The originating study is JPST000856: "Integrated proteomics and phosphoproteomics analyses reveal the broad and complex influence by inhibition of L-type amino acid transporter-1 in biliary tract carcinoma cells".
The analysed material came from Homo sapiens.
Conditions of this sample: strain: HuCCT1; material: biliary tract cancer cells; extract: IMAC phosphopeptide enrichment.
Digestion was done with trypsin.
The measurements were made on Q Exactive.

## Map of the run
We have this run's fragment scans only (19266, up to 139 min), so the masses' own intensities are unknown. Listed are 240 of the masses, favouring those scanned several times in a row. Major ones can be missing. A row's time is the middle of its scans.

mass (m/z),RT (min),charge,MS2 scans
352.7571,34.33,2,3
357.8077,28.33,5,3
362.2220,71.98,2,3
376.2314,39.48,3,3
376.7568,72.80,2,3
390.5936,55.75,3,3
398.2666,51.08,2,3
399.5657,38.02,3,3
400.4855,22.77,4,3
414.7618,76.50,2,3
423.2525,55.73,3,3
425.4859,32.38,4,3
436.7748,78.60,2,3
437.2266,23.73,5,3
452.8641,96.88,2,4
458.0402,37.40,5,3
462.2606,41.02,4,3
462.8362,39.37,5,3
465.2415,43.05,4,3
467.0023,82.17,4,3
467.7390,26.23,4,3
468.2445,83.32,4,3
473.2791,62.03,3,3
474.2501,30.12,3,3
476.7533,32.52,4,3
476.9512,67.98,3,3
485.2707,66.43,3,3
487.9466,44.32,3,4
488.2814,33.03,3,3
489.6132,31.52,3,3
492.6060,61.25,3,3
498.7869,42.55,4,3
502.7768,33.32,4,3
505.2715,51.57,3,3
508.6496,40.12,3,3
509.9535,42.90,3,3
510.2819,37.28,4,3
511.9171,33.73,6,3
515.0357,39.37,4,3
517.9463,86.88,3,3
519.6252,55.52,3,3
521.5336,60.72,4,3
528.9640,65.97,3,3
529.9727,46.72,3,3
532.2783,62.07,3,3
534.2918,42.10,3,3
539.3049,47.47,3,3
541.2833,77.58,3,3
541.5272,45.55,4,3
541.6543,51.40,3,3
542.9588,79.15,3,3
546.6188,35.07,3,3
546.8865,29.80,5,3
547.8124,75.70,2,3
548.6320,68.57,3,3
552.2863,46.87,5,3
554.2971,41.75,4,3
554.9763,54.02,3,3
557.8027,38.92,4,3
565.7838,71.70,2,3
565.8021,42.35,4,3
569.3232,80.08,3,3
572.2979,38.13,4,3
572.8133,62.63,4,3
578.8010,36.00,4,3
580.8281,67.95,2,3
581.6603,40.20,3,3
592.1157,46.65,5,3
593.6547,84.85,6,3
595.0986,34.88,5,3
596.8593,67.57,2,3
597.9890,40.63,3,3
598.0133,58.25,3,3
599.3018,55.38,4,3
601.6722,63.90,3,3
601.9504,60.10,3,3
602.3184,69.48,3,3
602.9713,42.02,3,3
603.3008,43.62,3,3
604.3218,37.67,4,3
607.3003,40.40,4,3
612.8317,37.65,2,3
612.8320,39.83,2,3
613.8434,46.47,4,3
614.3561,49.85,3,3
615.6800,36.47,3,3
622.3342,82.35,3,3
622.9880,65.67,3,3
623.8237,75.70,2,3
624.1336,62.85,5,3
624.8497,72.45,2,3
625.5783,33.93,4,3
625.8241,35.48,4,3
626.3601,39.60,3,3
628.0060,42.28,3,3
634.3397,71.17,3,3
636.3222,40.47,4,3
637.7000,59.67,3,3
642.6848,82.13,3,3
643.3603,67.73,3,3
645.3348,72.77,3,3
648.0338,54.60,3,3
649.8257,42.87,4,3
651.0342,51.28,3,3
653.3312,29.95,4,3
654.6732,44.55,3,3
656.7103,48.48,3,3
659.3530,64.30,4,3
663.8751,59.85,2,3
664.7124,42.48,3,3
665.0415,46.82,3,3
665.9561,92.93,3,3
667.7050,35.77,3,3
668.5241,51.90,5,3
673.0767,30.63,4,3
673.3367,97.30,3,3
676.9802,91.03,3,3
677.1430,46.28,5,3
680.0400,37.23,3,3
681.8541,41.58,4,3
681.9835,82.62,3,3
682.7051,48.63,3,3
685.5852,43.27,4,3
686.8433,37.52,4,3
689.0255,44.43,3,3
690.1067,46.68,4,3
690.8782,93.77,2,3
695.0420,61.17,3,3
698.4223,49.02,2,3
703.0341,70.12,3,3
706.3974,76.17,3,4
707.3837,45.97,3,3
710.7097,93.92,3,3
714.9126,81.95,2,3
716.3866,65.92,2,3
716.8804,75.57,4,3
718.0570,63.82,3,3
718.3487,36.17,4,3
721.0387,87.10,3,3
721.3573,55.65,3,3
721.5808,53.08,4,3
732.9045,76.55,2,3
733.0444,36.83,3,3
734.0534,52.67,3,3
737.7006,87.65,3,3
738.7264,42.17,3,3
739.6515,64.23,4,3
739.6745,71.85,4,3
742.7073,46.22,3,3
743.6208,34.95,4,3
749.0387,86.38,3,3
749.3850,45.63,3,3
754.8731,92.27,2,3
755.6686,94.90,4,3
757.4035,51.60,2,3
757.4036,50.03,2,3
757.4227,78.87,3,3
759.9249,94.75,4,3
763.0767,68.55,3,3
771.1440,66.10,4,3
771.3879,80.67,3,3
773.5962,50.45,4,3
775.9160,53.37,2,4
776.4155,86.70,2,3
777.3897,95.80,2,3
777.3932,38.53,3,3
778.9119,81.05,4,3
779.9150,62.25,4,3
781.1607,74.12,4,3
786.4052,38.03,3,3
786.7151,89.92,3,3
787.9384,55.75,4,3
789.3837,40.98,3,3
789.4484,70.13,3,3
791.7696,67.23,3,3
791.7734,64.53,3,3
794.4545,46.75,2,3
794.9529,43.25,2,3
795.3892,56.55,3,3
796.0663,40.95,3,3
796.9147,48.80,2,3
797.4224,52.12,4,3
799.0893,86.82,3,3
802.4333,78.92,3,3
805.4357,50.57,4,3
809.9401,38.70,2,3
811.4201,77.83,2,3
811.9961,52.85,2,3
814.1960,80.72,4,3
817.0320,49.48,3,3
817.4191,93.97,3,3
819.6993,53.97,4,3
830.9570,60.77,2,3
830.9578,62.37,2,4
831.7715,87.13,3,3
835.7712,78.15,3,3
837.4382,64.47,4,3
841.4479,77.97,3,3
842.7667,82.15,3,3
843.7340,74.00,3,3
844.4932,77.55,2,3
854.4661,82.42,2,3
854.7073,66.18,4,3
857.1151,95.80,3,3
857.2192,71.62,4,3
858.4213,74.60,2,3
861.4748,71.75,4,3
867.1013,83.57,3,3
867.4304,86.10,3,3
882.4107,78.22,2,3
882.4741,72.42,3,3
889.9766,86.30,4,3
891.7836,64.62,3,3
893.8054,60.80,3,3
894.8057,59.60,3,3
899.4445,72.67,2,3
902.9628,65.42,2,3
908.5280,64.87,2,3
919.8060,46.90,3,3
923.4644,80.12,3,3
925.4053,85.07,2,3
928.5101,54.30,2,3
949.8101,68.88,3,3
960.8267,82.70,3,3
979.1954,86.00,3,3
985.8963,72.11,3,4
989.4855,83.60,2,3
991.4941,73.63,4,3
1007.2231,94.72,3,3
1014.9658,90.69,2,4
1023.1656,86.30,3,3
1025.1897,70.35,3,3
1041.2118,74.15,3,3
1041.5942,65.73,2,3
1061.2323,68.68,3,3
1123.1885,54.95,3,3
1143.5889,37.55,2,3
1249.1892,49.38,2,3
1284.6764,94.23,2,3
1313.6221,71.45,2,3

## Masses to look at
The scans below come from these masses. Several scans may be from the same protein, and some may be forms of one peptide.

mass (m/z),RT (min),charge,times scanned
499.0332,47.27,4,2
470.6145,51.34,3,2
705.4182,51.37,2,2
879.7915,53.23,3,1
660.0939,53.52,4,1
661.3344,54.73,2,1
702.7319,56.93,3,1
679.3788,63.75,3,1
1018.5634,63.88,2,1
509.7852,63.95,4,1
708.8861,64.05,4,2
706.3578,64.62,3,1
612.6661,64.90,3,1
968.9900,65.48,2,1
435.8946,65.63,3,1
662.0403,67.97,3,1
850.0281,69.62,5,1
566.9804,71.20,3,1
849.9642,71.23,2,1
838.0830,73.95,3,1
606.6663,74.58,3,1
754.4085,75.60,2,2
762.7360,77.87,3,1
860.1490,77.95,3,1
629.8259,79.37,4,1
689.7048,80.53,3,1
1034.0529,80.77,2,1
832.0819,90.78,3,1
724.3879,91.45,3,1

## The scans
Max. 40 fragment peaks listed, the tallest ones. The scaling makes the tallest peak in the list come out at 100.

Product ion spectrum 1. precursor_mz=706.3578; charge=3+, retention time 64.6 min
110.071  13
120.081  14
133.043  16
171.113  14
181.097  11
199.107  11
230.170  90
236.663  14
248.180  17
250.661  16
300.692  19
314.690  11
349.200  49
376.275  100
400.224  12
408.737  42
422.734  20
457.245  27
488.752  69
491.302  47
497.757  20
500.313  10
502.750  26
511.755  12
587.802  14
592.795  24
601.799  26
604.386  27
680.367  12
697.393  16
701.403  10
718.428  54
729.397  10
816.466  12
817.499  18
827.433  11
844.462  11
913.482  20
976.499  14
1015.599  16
Ion assignments: 376.275 is y1; 491.302 is y2; 604.386 is y3; 718.428 is y4; 817.499 is y5; 1015.599 is y7; 500.313 is b2; 250.661 is b2++; 314.690 is b3++; 701.403 is y4-NH3; 697.393 is b4-H3PO4; 349.200 is b4-H3PO4++; 844.462 is b5-H3PO4; 422.734 is b5-H3PO4++; 502.750 is b6-H3PO4++; 601.799 is b8-H3PO4++; 171.113 is internal PT-CO; 181.097 is internal PT-H2O; 199.107 is internal PT; 120.081 is imm F; 133.043 is imm C(cam); 230.170 is whole tag
What it could be: {"(tmt)-RNQS(ph)FC(cam)PTVNLDK(tmt)": "very high"}
From: Large ribosomal subunit protein uL15 (RPL27A, P46776)

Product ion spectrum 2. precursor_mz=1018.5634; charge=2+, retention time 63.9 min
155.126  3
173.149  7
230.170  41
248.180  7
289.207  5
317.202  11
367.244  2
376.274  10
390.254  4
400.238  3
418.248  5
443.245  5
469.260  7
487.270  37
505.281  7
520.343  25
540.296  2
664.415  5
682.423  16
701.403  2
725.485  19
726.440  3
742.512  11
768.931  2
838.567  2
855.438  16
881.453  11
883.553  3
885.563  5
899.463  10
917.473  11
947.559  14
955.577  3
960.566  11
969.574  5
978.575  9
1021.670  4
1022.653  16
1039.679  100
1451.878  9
Ion assignments: 376.274 is y1; 742.512 is y4; 1039.679 is y7; 520.343 is y7++; 1451.878 is y11; 726.440 is y11++; 317.202 is b1; 418.248 is b2; 725.485 is y4-NH3; 838.567 is y5-NH3; 1021.670 is y7-H2O; 1022.653 is y7-NH3; 400.238 is b2-H2O; 487.270 is b3-H3PO4; 899.463 is b7-H3PO4; 289.207 is a1; 390.254 is a2; 969.574 is precursor-H3PO4++; 367.244 is internal PIR; 664.415 is internal PSIPIR; 230.170 is whole tag
What it could be: {"(tmt)-STS(ph)PVTDPSIPIRK(tmt)": "moderate", "(tmt)-STSPVT(ph)DPSIPIRK(tmt)": "very low"}
From: ETS-related transcription factor Elf-4 (ELF4, Q99607)

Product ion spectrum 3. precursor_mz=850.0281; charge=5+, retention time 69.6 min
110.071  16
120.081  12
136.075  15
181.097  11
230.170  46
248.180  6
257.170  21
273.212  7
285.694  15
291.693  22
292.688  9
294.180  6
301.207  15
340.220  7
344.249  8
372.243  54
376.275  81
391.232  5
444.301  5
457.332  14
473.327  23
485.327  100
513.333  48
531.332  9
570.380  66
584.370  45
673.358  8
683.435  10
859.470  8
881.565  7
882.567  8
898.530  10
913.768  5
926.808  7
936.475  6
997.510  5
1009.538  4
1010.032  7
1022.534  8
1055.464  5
Ion assignments: 376.275 is y1; 513.333 is y2; 257.170 is y2++; 584.370 is y3; 292.688 is y3++; 683.435 is y4; 898.530 is y7; 301.207 is b1; 372.243 is b2; 485.327 is b3; 1009.538 is b16-H3PO4++; 273.212 is a1; 344.249 is a2; 457.332 is a3; 294.180 is internal PPV; 391.232 is internal PPPV; 110.071 is imm H; 120.081 is imm F; 136.075 is imm Y; 230.170 is whole tag; 1010.032 is b16-H3PO4++ isotope
What it could be: {"(tmt)-AAIPPPVYEEQDRPRS(ph)PTGPSNSFLANM(ox)GGTVAHK(tmt)": "low", "(tmt)-AAIPPPVY(ph)EEQDRPRSPTGPSNSFLANM(ox)GGTVAHK(tmt)": "very low", "(tmt)-AAIPPPVYEEQDRPRSPTGPSNS(ph)FLANM(ox)GGTVAHK(tmt)": "very low", "(tmt)-AAIPPPVYEEQDRPRSPTGPS(ph)NSFLANM(ox)GGTVAHK(tmt)": "very low"}
From: Splicing factor 45 (RBM17, Q96I25)

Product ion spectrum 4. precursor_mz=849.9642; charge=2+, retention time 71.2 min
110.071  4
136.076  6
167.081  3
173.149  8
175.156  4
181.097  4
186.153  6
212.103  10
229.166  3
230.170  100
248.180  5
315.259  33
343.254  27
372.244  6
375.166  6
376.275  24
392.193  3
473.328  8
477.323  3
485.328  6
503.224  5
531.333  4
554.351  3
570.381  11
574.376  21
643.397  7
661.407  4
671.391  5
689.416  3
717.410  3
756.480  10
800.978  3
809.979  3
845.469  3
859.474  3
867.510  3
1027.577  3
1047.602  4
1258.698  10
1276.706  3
Ion assignments: 376.275 is y1; 477.323 is y2; 574.376 is y3; 343.254 is b1; 554.351 is b3; 717.410 is b4; 845.469 is b5; 643.397 is y4-H3PO4; 756.480 is y5-H3PO4; 1047.602 is y7-H3PO4; 1258.698 is y9-H3PO4; 1027.577 is b7-H3PO4; 315.259 is a1; 689.416 is a4; 800.978 is precursor-H3PO4++; 212.103 is internal PN; 375.166 is internal PNY; 503.224 is internal PNYQ; 136.076 is imm Y; 230.170 is whole tag
What it could be: {"(tmt)-IPNYQLS(ph)PTK(tmt)": "very high"}
From: Nibrin (NBN, O60934)

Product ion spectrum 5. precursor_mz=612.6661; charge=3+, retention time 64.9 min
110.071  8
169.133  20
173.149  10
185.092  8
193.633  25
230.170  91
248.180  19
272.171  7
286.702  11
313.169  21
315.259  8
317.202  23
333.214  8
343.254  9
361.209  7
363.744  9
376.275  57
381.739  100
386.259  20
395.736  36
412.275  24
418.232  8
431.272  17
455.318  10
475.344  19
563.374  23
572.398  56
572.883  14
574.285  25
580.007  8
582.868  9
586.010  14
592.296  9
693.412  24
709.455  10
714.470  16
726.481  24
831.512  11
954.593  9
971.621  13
Ion assignments: 272.171 is y2; 726.481 is y4; 363.744 is y4++; 954.593 is y6; 582.868 is y8++; 361.209 is b1; 418.232 is b2; 709.455 is y4-NH3; 574.285 is b4-H3PO4; 333.214 is a1; 580.007 is precursor-H3PO4+++; 230.170 is whole tag
What it could be: {"(tmt)-MGSS(ph)PLEVPK(tmt)PR": "moderate", "(tmt)-MGS(ph)SPLEVPK(tmt)PR": "very low"}
From: Phosphatidylinositol-3,5-bisphosphate 3-phosphatase MTMR14 (MTMR14, Q8NCE2)

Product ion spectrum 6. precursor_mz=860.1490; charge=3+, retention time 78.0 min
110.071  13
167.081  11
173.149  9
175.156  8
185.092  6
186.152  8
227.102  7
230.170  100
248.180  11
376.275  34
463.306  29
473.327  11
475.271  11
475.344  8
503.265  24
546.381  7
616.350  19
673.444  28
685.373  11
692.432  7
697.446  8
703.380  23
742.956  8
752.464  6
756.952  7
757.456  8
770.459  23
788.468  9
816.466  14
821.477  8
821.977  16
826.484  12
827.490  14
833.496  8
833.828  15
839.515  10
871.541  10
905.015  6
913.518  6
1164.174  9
Ion assignments: 376.275 is y1; 463.306 is y2; 673.444 is y4; 503.265 is b3; 616.350 is b4; 703.380 is b5; 816.466 is b6; 913.518 is b7; 692.432 is b9++; 756.952 is b10++; 821.477 is b11++; 839.515 is y6-H3PO4; 685.373 is b5-H2O; 475.271 is a3; 788.468 is a6; 827.490 is precursor-H3PO4+++; 227.102 is internal EP; 697.446 is internal PIK(tmt)E; 826.484 is internal PIK(tmt)EE; 230.170 is whole tag; 757.456 is b10++ isotope; 821.977 is b11++ isotope
What it could be: {"(tmt)-SGEISLPIK(tmt)EEPS(ph)PISK(tmt)": "very high"}
From: Myocardin-related transcription factor B (MRTFB, Q9ULH7)

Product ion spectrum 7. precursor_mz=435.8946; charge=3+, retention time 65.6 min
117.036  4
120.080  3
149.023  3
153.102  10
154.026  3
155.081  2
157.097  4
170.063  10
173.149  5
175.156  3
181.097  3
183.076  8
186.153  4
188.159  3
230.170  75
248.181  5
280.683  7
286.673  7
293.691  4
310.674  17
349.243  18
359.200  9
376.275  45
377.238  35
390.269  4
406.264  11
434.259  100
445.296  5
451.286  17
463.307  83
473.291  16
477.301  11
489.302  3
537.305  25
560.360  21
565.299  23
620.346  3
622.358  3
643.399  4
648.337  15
Ion assignments: 376.275 is y1; 463.307 is y2; 560.360 is y3; 280.683 is y3++; 377.238 is b1; 434.259 is b2; 565.299 is b3; 445.296 is y2-H2O; 643.399 is y4-H3PO4; 648.337 is b4-H3PO4; 349.243 is a1; 406.264 is a2; 537.305 is a3; 120.080 is imm F; 230.170 is whole tag
What it could be: {"(tmt)-FGMT(ph)PSK(tmt)": "very high"}
From: Transitional endoplasmic reticulum ATPase (VCP, P55072)

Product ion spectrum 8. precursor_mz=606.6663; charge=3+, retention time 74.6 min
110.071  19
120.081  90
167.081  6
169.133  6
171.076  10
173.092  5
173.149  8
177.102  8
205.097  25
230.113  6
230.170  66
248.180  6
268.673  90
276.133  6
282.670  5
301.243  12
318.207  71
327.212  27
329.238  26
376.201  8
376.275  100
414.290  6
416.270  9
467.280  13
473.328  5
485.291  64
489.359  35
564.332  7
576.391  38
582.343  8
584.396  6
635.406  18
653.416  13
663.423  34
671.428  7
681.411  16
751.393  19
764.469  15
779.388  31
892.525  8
Ion assignments: 376.275 is y1; 489.359 is y2; 576.391 is y3; 663.423 is y4; 764.469 is y5; 892.525 is y7; 329.238 is b1; 416.270 is b2; 779.388 is b5; 485.291 is b3-H3PO4; 582.343 is b4-H3PO4; 681.411 is b5-H3PO4; 301.243 is a1; 751.393 is a5; 173.092 is internal AT; 177.102 is internal FG-CO; 205.097 is internal FG; 230.113 is internal GAT; 276.133 is internal FGA; 120.081 is imm F; 230.170 is whole tag
What it could be: {"(tmt)-VSS(ph)PVFGATSSIK(tmt)": "very high"}
From: DNA endonuclease RBBP8 (RBBP8, Q99708)

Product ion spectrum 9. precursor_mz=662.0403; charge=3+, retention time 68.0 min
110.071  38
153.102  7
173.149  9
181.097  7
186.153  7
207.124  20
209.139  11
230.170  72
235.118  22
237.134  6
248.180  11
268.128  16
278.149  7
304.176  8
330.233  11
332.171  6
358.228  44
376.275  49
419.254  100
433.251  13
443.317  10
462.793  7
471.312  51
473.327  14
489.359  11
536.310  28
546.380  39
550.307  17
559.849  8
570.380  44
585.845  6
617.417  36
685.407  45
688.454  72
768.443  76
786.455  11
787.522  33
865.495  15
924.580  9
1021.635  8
Ion assignments: 376.275 is y1; 489.359 is y2; 546.380 is y3; 617.417 is y4; 688.454 is y5; 787.522 is y6; 924.580 is y7; 462.793 is y7++; 1021.635 is y8; 559.849 is y9++; 358.228 is b1; 471.312 is b2; 570.380 is b3; 685.407 is b4; 768.443 is b5-H3PO4; 865.495 is b6-H3PO4; 550.307 is b8-H3PO4++; 330.233 is a1; 443.317 is a2; 207.124 is internal PH-CO; 209.139 is internal HV-CO; 235.118 is internal PH; 237.134 is internal HV; 332.171 is internal PPH; 110.071 is imm H; 230.170 is whole tag
What it could be: {"(tmt)-QIVDT(ph)PPHVAAGLK(tmt)": "very high"}
From: Splicing factor 45 (RBM17, Q96I25)

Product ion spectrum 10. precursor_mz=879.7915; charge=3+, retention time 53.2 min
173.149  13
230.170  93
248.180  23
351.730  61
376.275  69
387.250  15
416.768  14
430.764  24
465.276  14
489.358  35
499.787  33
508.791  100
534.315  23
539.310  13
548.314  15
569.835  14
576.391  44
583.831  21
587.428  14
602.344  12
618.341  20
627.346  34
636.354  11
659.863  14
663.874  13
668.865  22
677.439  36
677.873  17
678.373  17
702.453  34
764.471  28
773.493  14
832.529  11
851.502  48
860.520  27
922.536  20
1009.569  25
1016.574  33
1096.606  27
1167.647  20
Ion assignments: 376.275 is y1; 489.358 is y2; 576.391 is y3; 677.439 is y4; 764.471 is y5; 851.502 is y6; 922.536 is y7; 1009.569 is y8; 1096.606 is y9; 1167.647 is y10; 587.428 is b1; 702.453 is b2; 351.730 is b2++; 773.493 is b3; 387.250 is b3++; 860.520 is b4; 430.764 is b4++; 465.276 is b5-H3PO4++; 1016.574 is b6-H3PO4; 508.791 is b6-H3PO4++; 636.354 is b9-H3PO4++; 832.529 is a4; 230.170 is whole tag
What it could be: {"(tmt)-K(tmt)DASS(ph)SPASTASSASSTSLK(tmt)": "low", "(tmt)-K(tmt)DASSS(ph)PASTASSASSTSLK(tmt)": "very low"}
From: Transducin-like enhancer protein 1 (TLE1, Q04724)

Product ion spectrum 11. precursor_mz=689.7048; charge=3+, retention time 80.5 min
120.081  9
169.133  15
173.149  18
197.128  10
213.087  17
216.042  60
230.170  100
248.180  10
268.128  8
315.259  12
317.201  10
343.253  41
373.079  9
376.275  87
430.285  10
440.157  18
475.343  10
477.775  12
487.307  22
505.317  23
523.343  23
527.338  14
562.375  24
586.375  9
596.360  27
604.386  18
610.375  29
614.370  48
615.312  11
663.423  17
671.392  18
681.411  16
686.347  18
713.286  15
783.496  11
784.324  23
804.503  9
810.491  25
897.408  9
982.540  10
Ion assignments: 376.275 is y1; 505.317 is y2; 604.386 is y3; 804.503 is y5; 713.286 is b5; 784.324 is b6; 897.408 is b7; 487.307 is y2-H2O; 586.375 is y3-H2O; 615.312 is b5-H3PO4; 686.347 is b6-H3PO4; 230.170 is whole tag
What it could be: {"(tmt)-S(ph)MGGAAIAPPTSLVEK(tmt)": "high"}
From: Splicing factor 45 (RBM17, Q96I25)

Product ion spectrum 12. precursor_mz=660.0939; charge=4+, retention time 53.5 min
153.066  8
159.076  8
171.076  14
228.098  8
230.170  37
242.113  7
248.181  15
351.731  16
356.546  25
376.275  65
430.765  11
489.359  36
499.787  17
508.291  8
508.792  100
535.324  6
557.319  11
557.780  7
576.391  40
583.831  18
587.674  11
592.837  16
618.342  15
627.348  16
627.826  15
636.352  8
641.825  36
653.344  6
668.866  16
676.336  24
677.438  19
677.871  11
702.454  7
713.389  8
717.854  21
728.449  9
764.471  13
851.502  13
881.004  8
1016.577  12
Ion assignments: 376.275 is y1; 489.359 is y2; 576.391 is y3; 677.438 is y4; 764.471 is y5; 851.502 is y6; 702.454 is b2; 351.731 is b2++; 430.765 is b4++; 557.780 is b6++; 641.825 is b8++; 1016.577 is b6-H3PO4; 508.792 is b6-H3PO4++; 557.319 is b7-H3PO4++; 592.837 is b8-H3PO4++; 636.352 is b9-H3PO4++; 676.336 is b9-H2O++; 159.076 is internal AS; 230.170 is whole tag
What it could be: {"(tmt)-K(tmt)DASSS(ph)PASTASSASSTSLK(tmt)": "moderate", "(tmt)-K(tmt)DASS(ph)SPASTASSASSTSLK(tmt)": "very low"}
From: Transducin-like enhancer protein 1 (TLE1, Q04724)

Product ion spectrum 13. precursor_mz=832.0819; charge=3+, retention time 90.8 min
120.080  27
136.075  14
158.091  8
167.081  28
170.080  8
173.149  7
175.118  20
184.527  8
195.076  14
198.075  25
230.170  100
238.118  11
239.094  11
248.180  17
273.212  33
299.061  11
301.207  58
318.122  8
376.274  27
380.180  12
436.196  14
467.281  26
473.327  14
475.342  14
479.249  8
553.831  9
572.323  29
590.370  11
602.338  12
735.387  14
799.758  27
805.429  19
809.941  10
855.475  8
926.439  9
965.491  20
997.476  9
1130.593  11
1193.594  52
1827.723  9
Ion assignments: 175.118 is y1; 436.196 is y3; 926.439 is y7; 997.476 is y8; 1193.594 is y10; 301.207 is b1; 158.091 is y1-NH3; 318.122 is y2-NH3; 467.281 is b3-H3PO4; 602.338 is b10-H3PO4++; 273.212 is a1; 120.080 is imm F; 230.170 is whole tag
What it could be: {"(tmt)-APS(ph)PLGPTRDPVATFLETC(cam)R": "high"}
From: Fanconi anemia core complex-associated protein 100 (FAAP100, Q0VG06)

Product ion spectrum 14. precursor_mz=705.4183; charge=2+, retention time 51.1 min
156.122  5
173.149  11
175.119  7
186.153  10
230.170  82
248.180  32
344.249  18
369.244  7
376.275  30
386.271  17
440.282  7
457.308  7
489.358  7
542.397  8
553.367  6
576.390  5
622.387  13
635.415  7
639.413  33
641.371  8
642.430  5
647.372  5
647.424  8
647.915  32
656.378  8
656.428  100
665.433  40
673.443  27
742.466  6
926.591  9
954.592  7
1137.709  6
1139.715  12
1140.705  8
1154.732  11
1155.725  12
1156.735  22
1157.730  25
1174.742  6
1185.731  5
Ion assignments: 376.275 is y1; 489.358 is y2; 576.390 is y3; 673.443 is y4; 386.271 is b1; 457.308 is b2; 742.466 is y5-H3PO4; 926.591 is y7-H3PO4; 440.282 is b2-NH3; 553.367 is b3-NH3; 639.413 is b4-H3PO4; 542.397 is a3; 656.428 is precursor-H3PO4++; 230.170 is whole tag
What it could be: {"(tmt)-RAIS(ph)PSIK(tmt)": "very high"}
From: Integrator complex subunit 1 (INTS1, Q8N201)

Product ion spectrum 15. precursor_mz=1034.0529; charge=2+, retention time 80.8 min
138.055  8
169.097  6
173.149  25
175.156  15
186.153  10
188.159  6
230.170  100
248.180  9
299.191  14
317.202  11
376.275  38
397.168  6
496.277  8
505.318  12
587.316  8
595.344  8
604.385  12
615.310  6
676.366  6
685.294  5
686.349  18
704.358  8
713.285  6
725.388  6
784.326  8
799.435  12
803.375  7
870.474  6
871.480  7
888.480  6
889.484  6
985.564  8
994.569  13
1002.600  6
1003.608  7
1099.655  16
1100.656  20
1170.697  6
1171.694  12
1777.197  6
Same neutral mass as scan 11, in a different charge state and at about the same time. Recurring here: that scan's b5, b6, y1, y2 and y3.
Ion assignments: 376.275 is y1; 505.318 is y2; 604.385 is y3; 1002.600 is y7; 1099.655 is y8; 1170.697 is y9; 397.168 is b1; 713.285 is b5; 784.326 is b6; 615.310 is b5-H3PO4; 686.349 is b6-H3PO4; 799.435 is b7-H3PO4; 870.474 is b8-H3PO4; 685.294 is a5; 496.277 is internal PPTSL; 595.344 is internal PPTSLV; 230.170 is whole tag; 1003.608 is y7 isotope; 1100.656 is y8 isotope
What it could be: {"(tmt)-S(ph)MGGAAIAPPTSLVEK(tmt)": "very high"}
From: Splicing factor 45 (RBM17, Q96I25)

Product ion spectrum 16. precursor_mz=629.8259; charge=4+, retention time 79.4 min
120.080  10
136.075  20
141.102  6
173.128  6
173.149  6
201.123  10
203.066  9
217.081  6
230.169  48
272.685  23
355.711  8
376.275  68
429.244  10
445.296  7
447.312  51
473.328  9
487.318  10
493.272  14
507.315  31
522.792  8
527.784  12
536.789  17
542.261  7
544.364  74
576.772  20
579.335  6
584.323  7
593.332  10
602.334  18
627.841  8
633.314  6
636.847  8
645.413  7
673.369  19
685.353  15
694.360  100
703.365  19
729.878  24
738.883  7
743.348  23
Ion assignments: 376.275 is y1; 447.312 is y2; 544.364 is y3; 272.685 is y3++; 645.413 is y4; 487.318 is b2; 542.261 is b7++; 743.348 is b11++; 355.711 is b5-H3PO4++; 429.244 is b6-H3PO4++; 493.272 is b7-H3PO4++; 536.789 is b8-H3PO4++; 576.772 is b8-H2O++; 593.332 is b9-H3PO4++; 633.314 is b9-H2O++; 636.847 is b10-H3PO4++; 694.360 is b11-H3PO4++; 729.878 is b12-H3PO4++; 173.128 is internal SL-CO; 201.123 is internal SL; 203.066 is internal SD; 217.081 is internal DT; 120.080 is imm F; 230.169 is whole tag
What it could be: {"(tmt)-TRPGS(ph)FQSLSDALSDTPAK(tmt)": "high", "(tmt)-T(ph)RPGSFQSLSDALSDTPAK(tmt)": "very low"}
From: Spermatogenesis-defective protein 39 homolog (VIPAS39, Q9H9C1)

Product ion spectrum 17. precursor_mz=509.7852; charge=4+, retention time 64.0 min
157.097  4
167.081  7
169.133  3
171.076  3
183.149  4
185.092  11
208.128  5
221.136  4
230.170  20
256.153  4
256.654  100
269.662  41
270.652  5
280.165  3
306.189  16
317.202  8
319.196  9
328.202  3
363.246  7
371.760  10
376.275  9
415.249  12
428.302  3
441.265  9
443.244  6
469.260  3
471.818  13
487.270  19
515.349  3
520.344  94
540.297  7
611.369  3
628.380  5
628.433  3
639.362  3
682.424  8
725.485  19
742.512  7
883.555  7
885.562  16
Ion assignments: 376.275 is y1; 742.512 is y4; 371.760 is y4++; 428.302 is y5++; 471.818 is y6++; 520.344 is y7++; 628.380 is y9++; 540.297 is y12+++; 317.202 is b1; 515.349 is y2-NH3; 628.433 is y3-NH3; 725.485 is y4-NH3; 363.246 is y4-NH3++; 487.270 is b3-H3PO4; 230.170 is whole tag
What it could be: {"(tmt)-STS(ph)PVTDPSIPIRK(tmt)": "moderate", "(tmt)-ST(ph)SPVTDPSIPIRK(tmt)": "very low"}
From: ETS-related transcription factor Elf-4 (ELF4, Q99607)

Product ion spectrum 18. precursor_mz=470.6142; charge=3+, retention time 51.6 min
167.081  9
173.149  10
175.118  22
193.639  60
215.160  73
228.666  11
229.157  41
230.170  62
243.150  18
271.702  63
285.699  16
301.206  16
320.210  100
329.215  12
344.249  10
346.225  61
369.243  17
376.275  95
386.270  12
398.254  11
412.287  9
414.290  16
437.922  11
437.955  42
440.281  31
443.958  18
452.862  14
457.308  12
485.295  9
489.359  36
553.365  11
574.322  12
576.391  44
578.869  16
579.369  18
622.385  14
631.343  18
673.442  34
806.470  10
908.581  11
Same neutral mass as scan 14, in a different charge state. The peaks in common include that scan's b1, b2, y1, y2, y3 and y4.
Ion assignments: 376.275 is y1; 489.359 is y2; 576.391 is y3; 673.442 is y4; 386.270 is b1; 193.639 is b1++; 457.308 is b2; 229.157 is b2++; 285.699 is b3++; 440.281 is b2-NH3; 553.365 is b3-NH3; 320.210 is b4-H3PO4++; 437.955 is precursor-H3PO4+++; 230.170 is whole tag
What it could be: {"(tmt)-RAIS(ph)PSIK(tmt)": "very high"}
From: Integrator complex subunit 1 (INTS1, Q8N201)

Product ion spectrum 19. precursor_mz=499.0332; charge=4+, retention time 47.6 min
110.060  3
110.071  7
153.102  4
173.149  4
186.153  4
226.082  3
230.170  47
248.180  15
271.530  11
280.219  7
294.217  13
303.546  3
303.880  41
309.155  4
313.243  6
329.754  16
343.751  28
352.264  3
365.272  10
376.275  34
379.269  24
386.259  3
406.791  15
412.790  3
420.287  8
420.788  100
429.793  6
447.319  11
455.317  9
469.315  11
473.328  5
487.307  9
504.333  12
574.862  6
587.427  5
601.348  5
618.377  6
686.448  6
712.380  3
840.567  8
Ion assignments: 376.275 is y1; 504.333 is y2; 618.377 is y3; 587.427 is b1; 294.217 is b1++; 343.751 is b2++; 379.269 is b3++; 487.307 is y2-NH3; 601.348 is y3-NH3; 840.567 is b4-H3PO4; 420.788 is b4-H3PO4++; 469.315 is b5-H3PO4++; 574.862 is b7-H3PO4++; 309.155 is internal PPN; 230.170 is whole tag
What it could be: {"(tmt)-K(tmt)VAT(ph)PPNQNQK(tmt) with an M+1 precursor": "high", "(tmt)-K(tmt)VAT(ph)PPNQ(deam)NQK(tmt)": "very low"}
From: Transmembrane protein 214 (TMEM214, Q6NUQ4)

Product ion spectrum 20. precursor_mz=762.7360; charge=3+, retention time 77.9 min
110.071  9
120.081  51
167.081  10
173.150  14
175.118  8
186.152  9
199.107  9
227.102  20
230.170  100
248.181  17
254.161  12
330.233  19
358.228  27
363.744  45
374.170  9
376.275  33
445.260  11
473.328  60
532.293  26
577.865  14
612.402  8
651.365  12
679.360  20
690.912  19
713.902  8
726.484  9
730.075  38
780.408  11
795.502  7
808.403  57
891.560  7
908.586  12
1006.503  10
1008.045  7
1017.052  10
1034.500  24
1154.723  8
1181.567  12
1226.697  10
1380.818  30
Ion assignments: 376.275 is y1; 473.328 is y2; 726.484 is y4; 363.744 is y4++; 358.228 is b1; 445.260 is b2; 532.293 is b3; 679.360 is b4; 808.403 is b5; 1034.500 is b7; 1181.567 is b8; 612.402 is y3-NH3; 795.502 is y5-H3PO4; 908.586 is y6-H3PO4; 1154.723 is y8-H3PO4; 577.865 is y8-H3PO4++; 1380.818 is y10-H3PO4; 690.912 is y10-H3PO4++; 330.233 is a1; 651.365 is a4; 780.408 is a5; 1006.503 is a7; 730.075 is precursor-H3PO4+++; 199.107 is internal EP-CO; 227.102 is internal EP; 254.161 is internal PR; 374.170 is internal FEP; 120.081 is imm F; 230.170 is whole tag
What it could be: {"(tmt)-QSSFEPEFVIS(ph)PRPK(tmt)": "very high"}
From: RecQ-mediated genome instability protein 1 (RMI1, Q9H9A7)

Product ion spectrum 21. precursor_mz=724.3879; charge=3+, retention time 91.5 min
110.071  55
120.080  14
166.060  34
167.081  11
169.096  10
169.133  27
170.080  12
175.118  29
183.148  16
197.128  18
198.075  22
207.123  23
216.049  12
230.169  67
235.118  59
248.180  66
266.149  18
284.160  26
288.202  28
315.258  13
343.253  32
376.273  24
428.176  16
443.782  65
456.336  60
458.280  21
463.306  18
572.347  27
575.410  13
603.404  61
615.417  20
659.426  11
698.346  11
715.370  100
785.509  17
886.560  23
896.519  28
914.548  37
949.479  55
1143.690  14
Ion assignments: 175.118 is y1; 288.202 is y2; 266.149 is y4++; 715.370 is y6; 949.479 is y8; 343.253 is b1; 456.336 is b2; 603.404 is b3; 698.346 is y6-NH3; 785.509 is b5-H3PO4; 914.548 is b6-H3PO4; 315.258 is a1; 575.410 is a3; 207.123 is internal PH-CO; 235.118 is internal PH; 428.176 is internal PSNE; 110.071 is imm H; 120.080 is imm F; 230.169 is whole tag
What it could be: {"(tmt)-LLFIS(ph)EPIPHPSNELR": "very high"}
From: Protein DBF4 homolog A (DBF4, Q9UBU7)

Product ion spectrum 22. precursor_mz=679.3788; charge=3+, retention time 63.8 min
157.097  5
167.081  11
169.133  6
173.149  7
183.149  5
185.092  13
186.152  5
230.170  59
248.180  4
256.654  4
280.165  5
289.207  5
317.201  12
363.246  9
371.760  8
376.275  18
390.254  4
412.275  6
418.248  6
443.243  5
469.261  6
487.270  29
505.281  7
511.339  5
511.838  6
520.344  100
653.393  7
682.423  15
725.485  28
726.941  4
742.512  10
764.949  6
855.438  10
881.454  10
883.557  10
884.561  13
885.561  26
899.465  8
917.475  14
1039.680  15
Ion assignments: 376.275 is y1; 742.512 is y4; 371.760 is y4++; 1039.680 is y7; 520.344 is y7++; 317.201 is b1; 418.248 is b2; 505.281 is b3; 725.485 is y4-NH3; 363.246 is y4-NH3++; 511.339 is y7-H2O++; 487.270 is b3-H2O; 899.465 is b7-H3PO4; 289.207 is a1; 390.254 is a2; 157.097 is internal SP-CO; 167.081 is internal SP-H2O; 185.092 is internal SP; 230.170 is whole tag; 511.838 is y7-H2O++ isotope
What it could be: {"(tmt)-STSPVT(ph)DPSIPIRK(tmt)": "low", "(tmt)-STS(ph)PVTDPSIPIRK(tmt)": "low"}
From: ETS-related transcription factor Elf-4 (ELF4, Q99607)

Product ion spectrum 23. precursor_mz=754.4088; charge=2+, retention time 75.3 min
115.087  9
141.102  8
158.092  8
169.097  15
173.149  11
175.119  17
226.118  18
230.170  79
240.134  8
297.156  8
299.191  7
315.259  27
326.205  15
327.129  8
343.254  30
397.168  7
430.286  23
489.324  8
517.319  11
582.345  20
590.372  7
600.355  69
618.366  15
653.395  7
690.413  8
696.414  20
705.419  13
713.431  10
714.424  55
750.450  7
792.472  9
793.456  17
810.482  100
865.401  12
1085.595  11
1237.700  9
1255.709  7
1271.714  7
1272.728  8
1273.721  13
Ion assignments: 175.119 is y1; 713.431 is y7; 810.482 is y8; 343.254 is b1; 430.286 is b2; 517.319 is b3; 158.092 is y1-NH3; 792.472 is y8-H2O; 793.456 is y8-NH3; 600.355 is b4-H3PO4; 315.259 is a1; 489.324 is a3; 705.419 is precursor-H3PO4++; 230.170 is whole tag
What it could be: {"(tmt)-LSST(ph)PPLSALGR": "very high"}
From: Integrator complex subunit 1 (INTS1, Q8N201)

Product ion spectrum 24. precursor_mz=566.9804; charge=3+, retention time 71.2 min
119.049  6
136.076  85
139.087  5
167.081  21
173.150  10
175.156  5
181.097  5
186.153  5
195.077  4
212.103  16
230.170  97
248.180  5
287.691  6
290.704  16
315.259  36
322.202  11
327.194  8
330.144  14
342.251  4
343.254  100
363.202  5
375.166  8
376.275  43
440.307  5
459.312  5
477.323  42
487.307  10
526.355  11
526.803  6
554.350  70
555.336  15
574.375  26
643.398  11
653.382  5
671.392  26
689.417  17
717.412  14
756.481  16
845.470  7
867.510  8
Same neutral mass as scan 4, at another charge and at about the same time. Recurring here: scan 4's b1, b3, b4, b5, y1, y2 and y3.
Ion assignments: 376.275 is y1; 477.323 is y2; 574.375 is y3; 287.691 is y3++; 343.254 is b1; 440.307 is b2; 554.350 is b3; 717.412 is b4; 845.470 is b5; 459.312 is y2-H2O; 643.398 is y4-H3PO4; 322.202 is y4-H3PO4++; 756.481 is y5-H3PO4; 315.259 is a1; 526.355 is a3; 689.417 is a4; 212.103 is internal PN; 375.166 is internal PNY; 136.076 is imm Y; 230.170 is whole tag
What it could be: {"(tmt)-IPNYQLS(ph)PTK(tmt)": "very high"}
From: Nibrin (NBN, O60934)

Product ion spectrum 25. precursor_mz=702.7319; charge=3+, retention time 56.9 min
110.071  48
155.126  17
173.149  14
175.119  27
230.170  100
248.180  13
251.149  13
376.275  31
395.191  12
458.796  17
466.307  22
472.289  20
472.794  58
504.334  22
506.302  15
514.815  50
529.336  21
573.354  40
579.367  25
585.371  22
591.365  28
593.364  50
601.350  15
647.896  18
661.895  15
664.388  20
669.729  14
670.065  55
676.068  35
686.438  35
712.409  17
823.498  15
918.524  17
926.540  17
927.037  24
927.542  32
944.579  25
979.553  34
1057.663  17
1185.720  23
Ion assignments: 376.275 is y1; 504.334 is y2; 944.579 is b4; 472.794 is b4++; 1057.663 is b5; 529.336 is b5++; 1185.720 is b6; 593.364 is b6++; 661.895 is b7++; 573.354 is y3-H3PO4; 686.438 is y4-H3PO4; 823.498 is y5-H3PO4; 251.149 is internal HI; 110.071 is imm H; 230.170 is whole tag
What it could be: {"(tmt)-EK(tmt)VELQHIS(ph)QK(tmt)": "high"}
From: Protein DBF4 homolog A (DBF4, Q9UBU7)

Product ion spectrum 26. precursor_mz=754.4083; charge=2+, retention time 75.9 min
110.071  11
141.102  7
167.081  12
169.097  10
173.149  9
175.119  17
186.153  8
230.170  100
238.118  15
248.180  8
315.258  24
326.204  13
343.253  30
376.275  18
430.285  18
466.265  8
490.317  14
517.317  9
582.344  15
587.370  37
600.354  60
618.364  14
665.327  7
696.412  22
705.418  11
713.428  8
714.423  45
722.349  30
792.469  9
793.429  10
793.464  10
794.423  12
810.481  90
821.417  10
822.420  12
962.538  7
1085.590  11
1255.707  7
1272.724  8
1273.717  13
Same precursor as scan 23. Shared peaks include scan 23's b1, b2, b3, y1, y7 and y8.
Ion assignments: 175.119 is y1; 713.428 is y7; 810.481 is y8; 343.253 is b1; 430.285 is b2; 517.317 is b3; 792.469 is y8-H2O; 600.354 is b4-H3PO4; 315.258 is a1; 705.418 is precursor-H3PO4++; 466.265 is internal PPLSA; 230.170 is whole tag
What it could be: {"(tmt)-LSST(ph)PPLSALGR": "very high"}
From: Integrator complex subunit 1 (INTS1, Q8N201)

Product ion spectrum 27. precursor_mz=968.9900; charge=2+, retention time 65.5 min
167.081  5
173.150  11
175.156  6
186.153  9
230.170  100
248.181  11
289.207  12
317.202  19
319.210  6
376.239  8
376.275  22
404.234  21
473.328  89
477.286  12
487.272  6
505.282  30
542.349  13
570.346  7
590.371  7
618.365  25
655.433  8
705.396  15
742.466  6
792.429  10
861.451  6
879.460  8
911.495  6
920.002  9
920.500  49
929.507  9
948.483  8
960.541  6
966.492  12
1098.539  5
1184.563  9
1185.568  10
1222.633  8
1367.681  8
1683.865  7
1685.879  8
Ion assignments: 376.275 is y1; 473.328 is y2; 317.202 is b1; 404.234 is b2; 505.282 is b3; 618.365 is b4; 705.396 is b5; 792.429 is b6; 879.460 is b7; 966.492 is b8; 1184.563 is b10; 542.349 is y3-H3PO4; 655.433 is y4-H3PO4; 742.466 is y5-H3PO4; 960.541 is y7-H3PO4; 487.272 is b3-H2O; 861.451 is b7-H2O; 948.483 is b8-H2O; 289.207 is a1; 376.239 is a2; 477.286 is a3; 590.371 is a4; 920.002 is precursor-H3PO4++; 230.170 is whole tag; 1185.568 is b10 isotope
What it could be: {"(tmt)-SSTLSSSSMSLS(ph)PK(tmt)": "very high"}
From: T-box transcription factor TBX3 (TBX3, O15119)

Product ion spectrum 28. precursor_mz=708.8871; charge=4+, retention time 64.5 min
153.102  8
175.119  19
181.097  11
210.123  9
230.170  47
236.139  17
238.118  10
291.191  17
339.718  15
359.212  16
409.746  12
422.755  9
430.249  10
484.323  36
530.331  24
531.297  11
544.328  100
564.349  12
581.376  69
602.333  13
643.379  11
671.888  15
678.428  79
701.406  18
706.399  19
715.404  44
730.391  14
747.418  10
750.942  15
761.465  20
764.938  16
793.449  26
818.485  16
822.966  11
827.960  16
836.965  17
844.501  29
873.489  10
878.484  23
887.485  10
Ion assignments: 175.119 is y1; 484.323 is y4; 581.376 is y5; 291.191 is y5++; 678.428 is y6; 339.718 is y6++; 359.212 is b1; 430.249 is b2; 531.297 is b3; 602.333 is b4; 730.391 is b5; 544.328 is b6++; 643.379 is b8++; 671.888 is b9++; 715.404 is b10++; 764.938 is b11++; 793.449 is b12++; 836.965 is b13++; 887.485 is b14++; 564.349 is y5-NH3; 761.465 is y7-H3PO4; 706.399 is b10-H2O++; 827.960 is b13-H2O++; 878.484 is b14-H2O++; 230.170 is whole tag
What it could be: {"(tmt)-EATAQK(tmt)PTGSVGSTVTT(ph)PPPLVR": "high"}
From: Transcriptional repressor p66-alpha (GATAD2A, Q86YP4)

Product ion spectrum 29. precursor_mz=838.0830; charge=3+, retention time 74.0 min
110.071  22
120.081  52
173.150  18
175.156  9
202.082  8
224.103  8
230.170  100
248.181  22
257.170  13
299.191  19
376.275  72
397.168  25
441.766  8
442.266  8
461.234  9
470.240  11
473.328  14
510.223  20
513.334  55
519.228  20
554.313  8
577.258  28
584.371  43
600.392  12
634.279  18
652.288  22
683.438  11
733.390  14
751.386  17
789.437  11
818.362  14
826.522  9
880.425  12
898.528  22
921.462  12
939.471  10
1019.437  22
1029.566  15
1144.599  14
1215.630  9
Ion assignments: 376.275 is y1; 513.334 is y2; 257.170 is y2++; 584.371 is y3; 683.438 is y4; 898.528 is y7; 1029.566 is y8; 397.168 is b1; 652.288 is b4; 577.258 is b3-H2O; 554.313 is b4-H3PO4; 634.279 is b4-H2O; 818.362 is b6-H2O; 939.471 is b8-H3PO4; 1019.437 is b8-H2O; 202.082 is internal SN; 110.071 is imm H; 120.081 is imm F; 230.170 is whole tag
What it could be: {"(tmt)-S(ph)PTGPSNSFLANMGGTVAHK(tmt) with an M+1 precursor": "high"}
From: Splicing factor 45 (RBM17, Q96I25)

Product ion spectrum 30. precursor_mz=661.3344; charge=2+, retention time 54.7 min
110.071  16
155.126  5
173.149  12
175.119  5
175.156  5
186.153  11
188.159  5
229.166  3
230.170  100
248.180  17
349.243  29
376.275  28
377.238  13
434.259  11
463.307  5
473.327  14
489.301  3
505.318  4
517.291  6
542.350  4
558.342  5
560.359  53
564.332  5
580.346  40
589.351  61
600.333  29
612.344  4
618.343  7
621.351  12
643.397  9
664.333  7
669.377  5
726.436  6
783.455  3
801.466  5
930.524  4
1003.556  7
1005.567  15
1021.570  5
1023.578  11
Relative to scan 7, the neutral mass is about 15.99 Da heavier. Recurring here: scan 7's b1, b2, y1, y2 and y3.
Ion assignments: 376.275 is y1; 463.307 is y2; 560.359 is y3; 377.238 is b1; 434.259 is b2; 542.350 is y3-H2O; 643.397 is y4-H3PO4; 664.333 is b4-H3PO4; 349.243 is a1; 612.344 is precursor-H3PO4++; 230.170 is whole tag
What it could be: {"(tmt)-FGM(ox)T(ph)PSK(tmt)": "very high"}
From: Transitional endoplasmic reticulum ATPase (VCP, P55072)

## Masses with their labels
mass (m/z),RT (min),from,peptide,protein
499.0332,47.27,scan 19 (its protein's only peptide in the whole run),(tmt)-K(tmt)VAT(ph)PPNQNQK(tmt) with an M+1 precursor,TMEM214 (rests on one peptide)
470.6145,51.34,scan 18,(tmt)-RAIS(ph)PSIK(tmt),INTS1
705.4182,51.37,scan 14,(tmt)-RAIS(ph)PSIK(tmt),INTS1
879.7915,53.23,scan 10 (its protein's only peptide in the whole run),(tmt)-K(tmt)DASS(ph)SPASTASSASSTSLK(tmt) (site uncertain),TLE1 (rests on one peptide)
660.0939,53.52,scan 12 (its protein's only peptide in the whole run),(tmt)-K(tmt)DASSS(ph)PASTASSASSTSLK(tmt) (site uncertain),TLE1 (rests on one peptide)
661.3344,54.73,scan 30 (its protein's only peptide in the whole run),(tmt)-FGM(ox)T(ph)PSK(tmt),VCP (rests on one peptide)
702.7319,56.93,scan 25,(tmt)-EK(tmt)VELQHIS(ph)QK(tmt),DBF4
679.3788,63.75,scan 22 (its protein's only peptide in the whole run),(tmt)-STSPVT(ph)DPSIPIRK(tmt) (site uncertain),ELF4 (rests on one peptide)
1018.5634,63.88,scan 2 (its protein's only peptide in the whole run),(tmt)-STS(ph)PVTDPSIPIRK(tmt) (site uncertain),ELF4 (rests on one peptide)
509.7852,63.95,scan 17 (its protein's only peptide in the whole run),(tmt)-STS(ph)PVTDPSIPIRK(tmt) (site uncertain),ELF4 (rests on one peptide)
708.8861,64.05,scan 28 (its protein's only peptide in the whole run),(tmt)-EATAQK(tmt)PTGSVGSTVTT(ph)PPPLVR,GATAD2A (rests on one peptide)
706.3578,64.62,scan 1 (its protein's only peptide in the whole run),(tmt)-RNQS(ph)FC(cam)PTVNLDK(tmt),RPL27A (rests on one peptide)
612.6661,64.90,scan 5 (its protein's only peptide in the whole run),(tmt)-MGSS(ph)PLEVPK(tmt)PR (site uncertain),MTMR14 (rests on one peptide)
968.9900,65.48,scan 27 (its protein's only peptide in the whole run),(tmt)-SSTLSSSSMSLS(ph)PK(tmt),TBX3 (rests on one peptide)
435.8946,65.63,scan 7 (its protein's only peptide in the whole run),(tmt)-FGMT(ph)PSK(tmt),VCP (rests on one peptide)
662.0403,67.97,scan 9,(tmt)-QIVDT(ph)PPHVAAGLK(tmt),RBM17
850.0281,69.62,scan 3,(tmt)-AAIPPPVYEEQDRPRS(ph)PTGPSNSFLANM(ox)GGTVAHK(tmt) (site uncertain),RBM17
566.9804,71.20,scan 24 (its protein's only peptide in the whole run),(tmt)-IPNYQLS(ph)PTK(tmt),NBN (rests on one peptide)
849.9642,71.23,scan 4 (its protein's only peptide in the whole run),(tmt)-IPNYQLS(ph)PTK(tmt),NBN (rests on one peptide)
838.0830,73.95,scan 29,(tmt)-S(ph)PTGPSNSFLANMGGTVAHK(tmt) with an M+1 precursor,RBM17
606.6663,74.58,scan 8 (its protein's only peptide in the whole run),(tmt)-VSS(ph)PVFGATSSIK(tmt),RBBP8 (rests on one peptide)
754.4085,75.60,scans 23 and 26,(tmt)-LSST(ph)PPLSALGR,INTS1
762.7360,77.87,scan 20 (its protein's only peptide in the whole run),(tmt)-QSSFEPEFVIS(ph)PRPK(tmt),RMI1 (rests on one peptide)
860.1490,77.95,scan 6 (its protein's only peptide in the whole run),(tmt)-SGEISLPIK(tmt)EEPS(ph)PISK(tmt),MRTFB (rests on one peptide)
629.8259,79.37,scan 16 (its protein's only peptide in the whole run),(tmt)-TRPGS(ph)FQSLSDALSDTPAK(tmt) (site uncertain),VIPAS39 (rests on one peptide)
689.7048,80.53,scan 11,(tmt)-S(ph)MGGAAIAPPTSLVEK(tmt),RBM17
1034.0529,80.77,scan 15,(tmt)-S(ph)MGGAAIAPPTSLVEK(tmt),RBM17
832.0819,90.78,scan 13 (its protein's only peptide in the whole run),(tmt)-APS(ph)PLGPTRDPVATFLETC(cam)R,FAAP100 (rests on one peptide)
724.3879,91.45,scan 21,(tmt)-LLFIS(ph)EPIPHPSNELR,DBF4

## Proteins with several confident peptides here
- Scans 3, 9, 11, 15 and 29: 4 peptides of Splicing factor 45 (RBM17, Q96I25). These scans cover residues 67-80, 169-184 and 207-241 of its 401 residues.
- Scans 14, 18, 23 and 26: 2 peptides of Integrator complex subunit 1 (INTS1, Q8N201). These scans cover residues 80-91 and 101-108 of its 2190 residues.
- Scans 21 and 25: 2 peptides of Protein DBF4 homolog A (DBF4, Q9UBU7). These scans cover residues 373-383 and 409-424 of its 674 residues.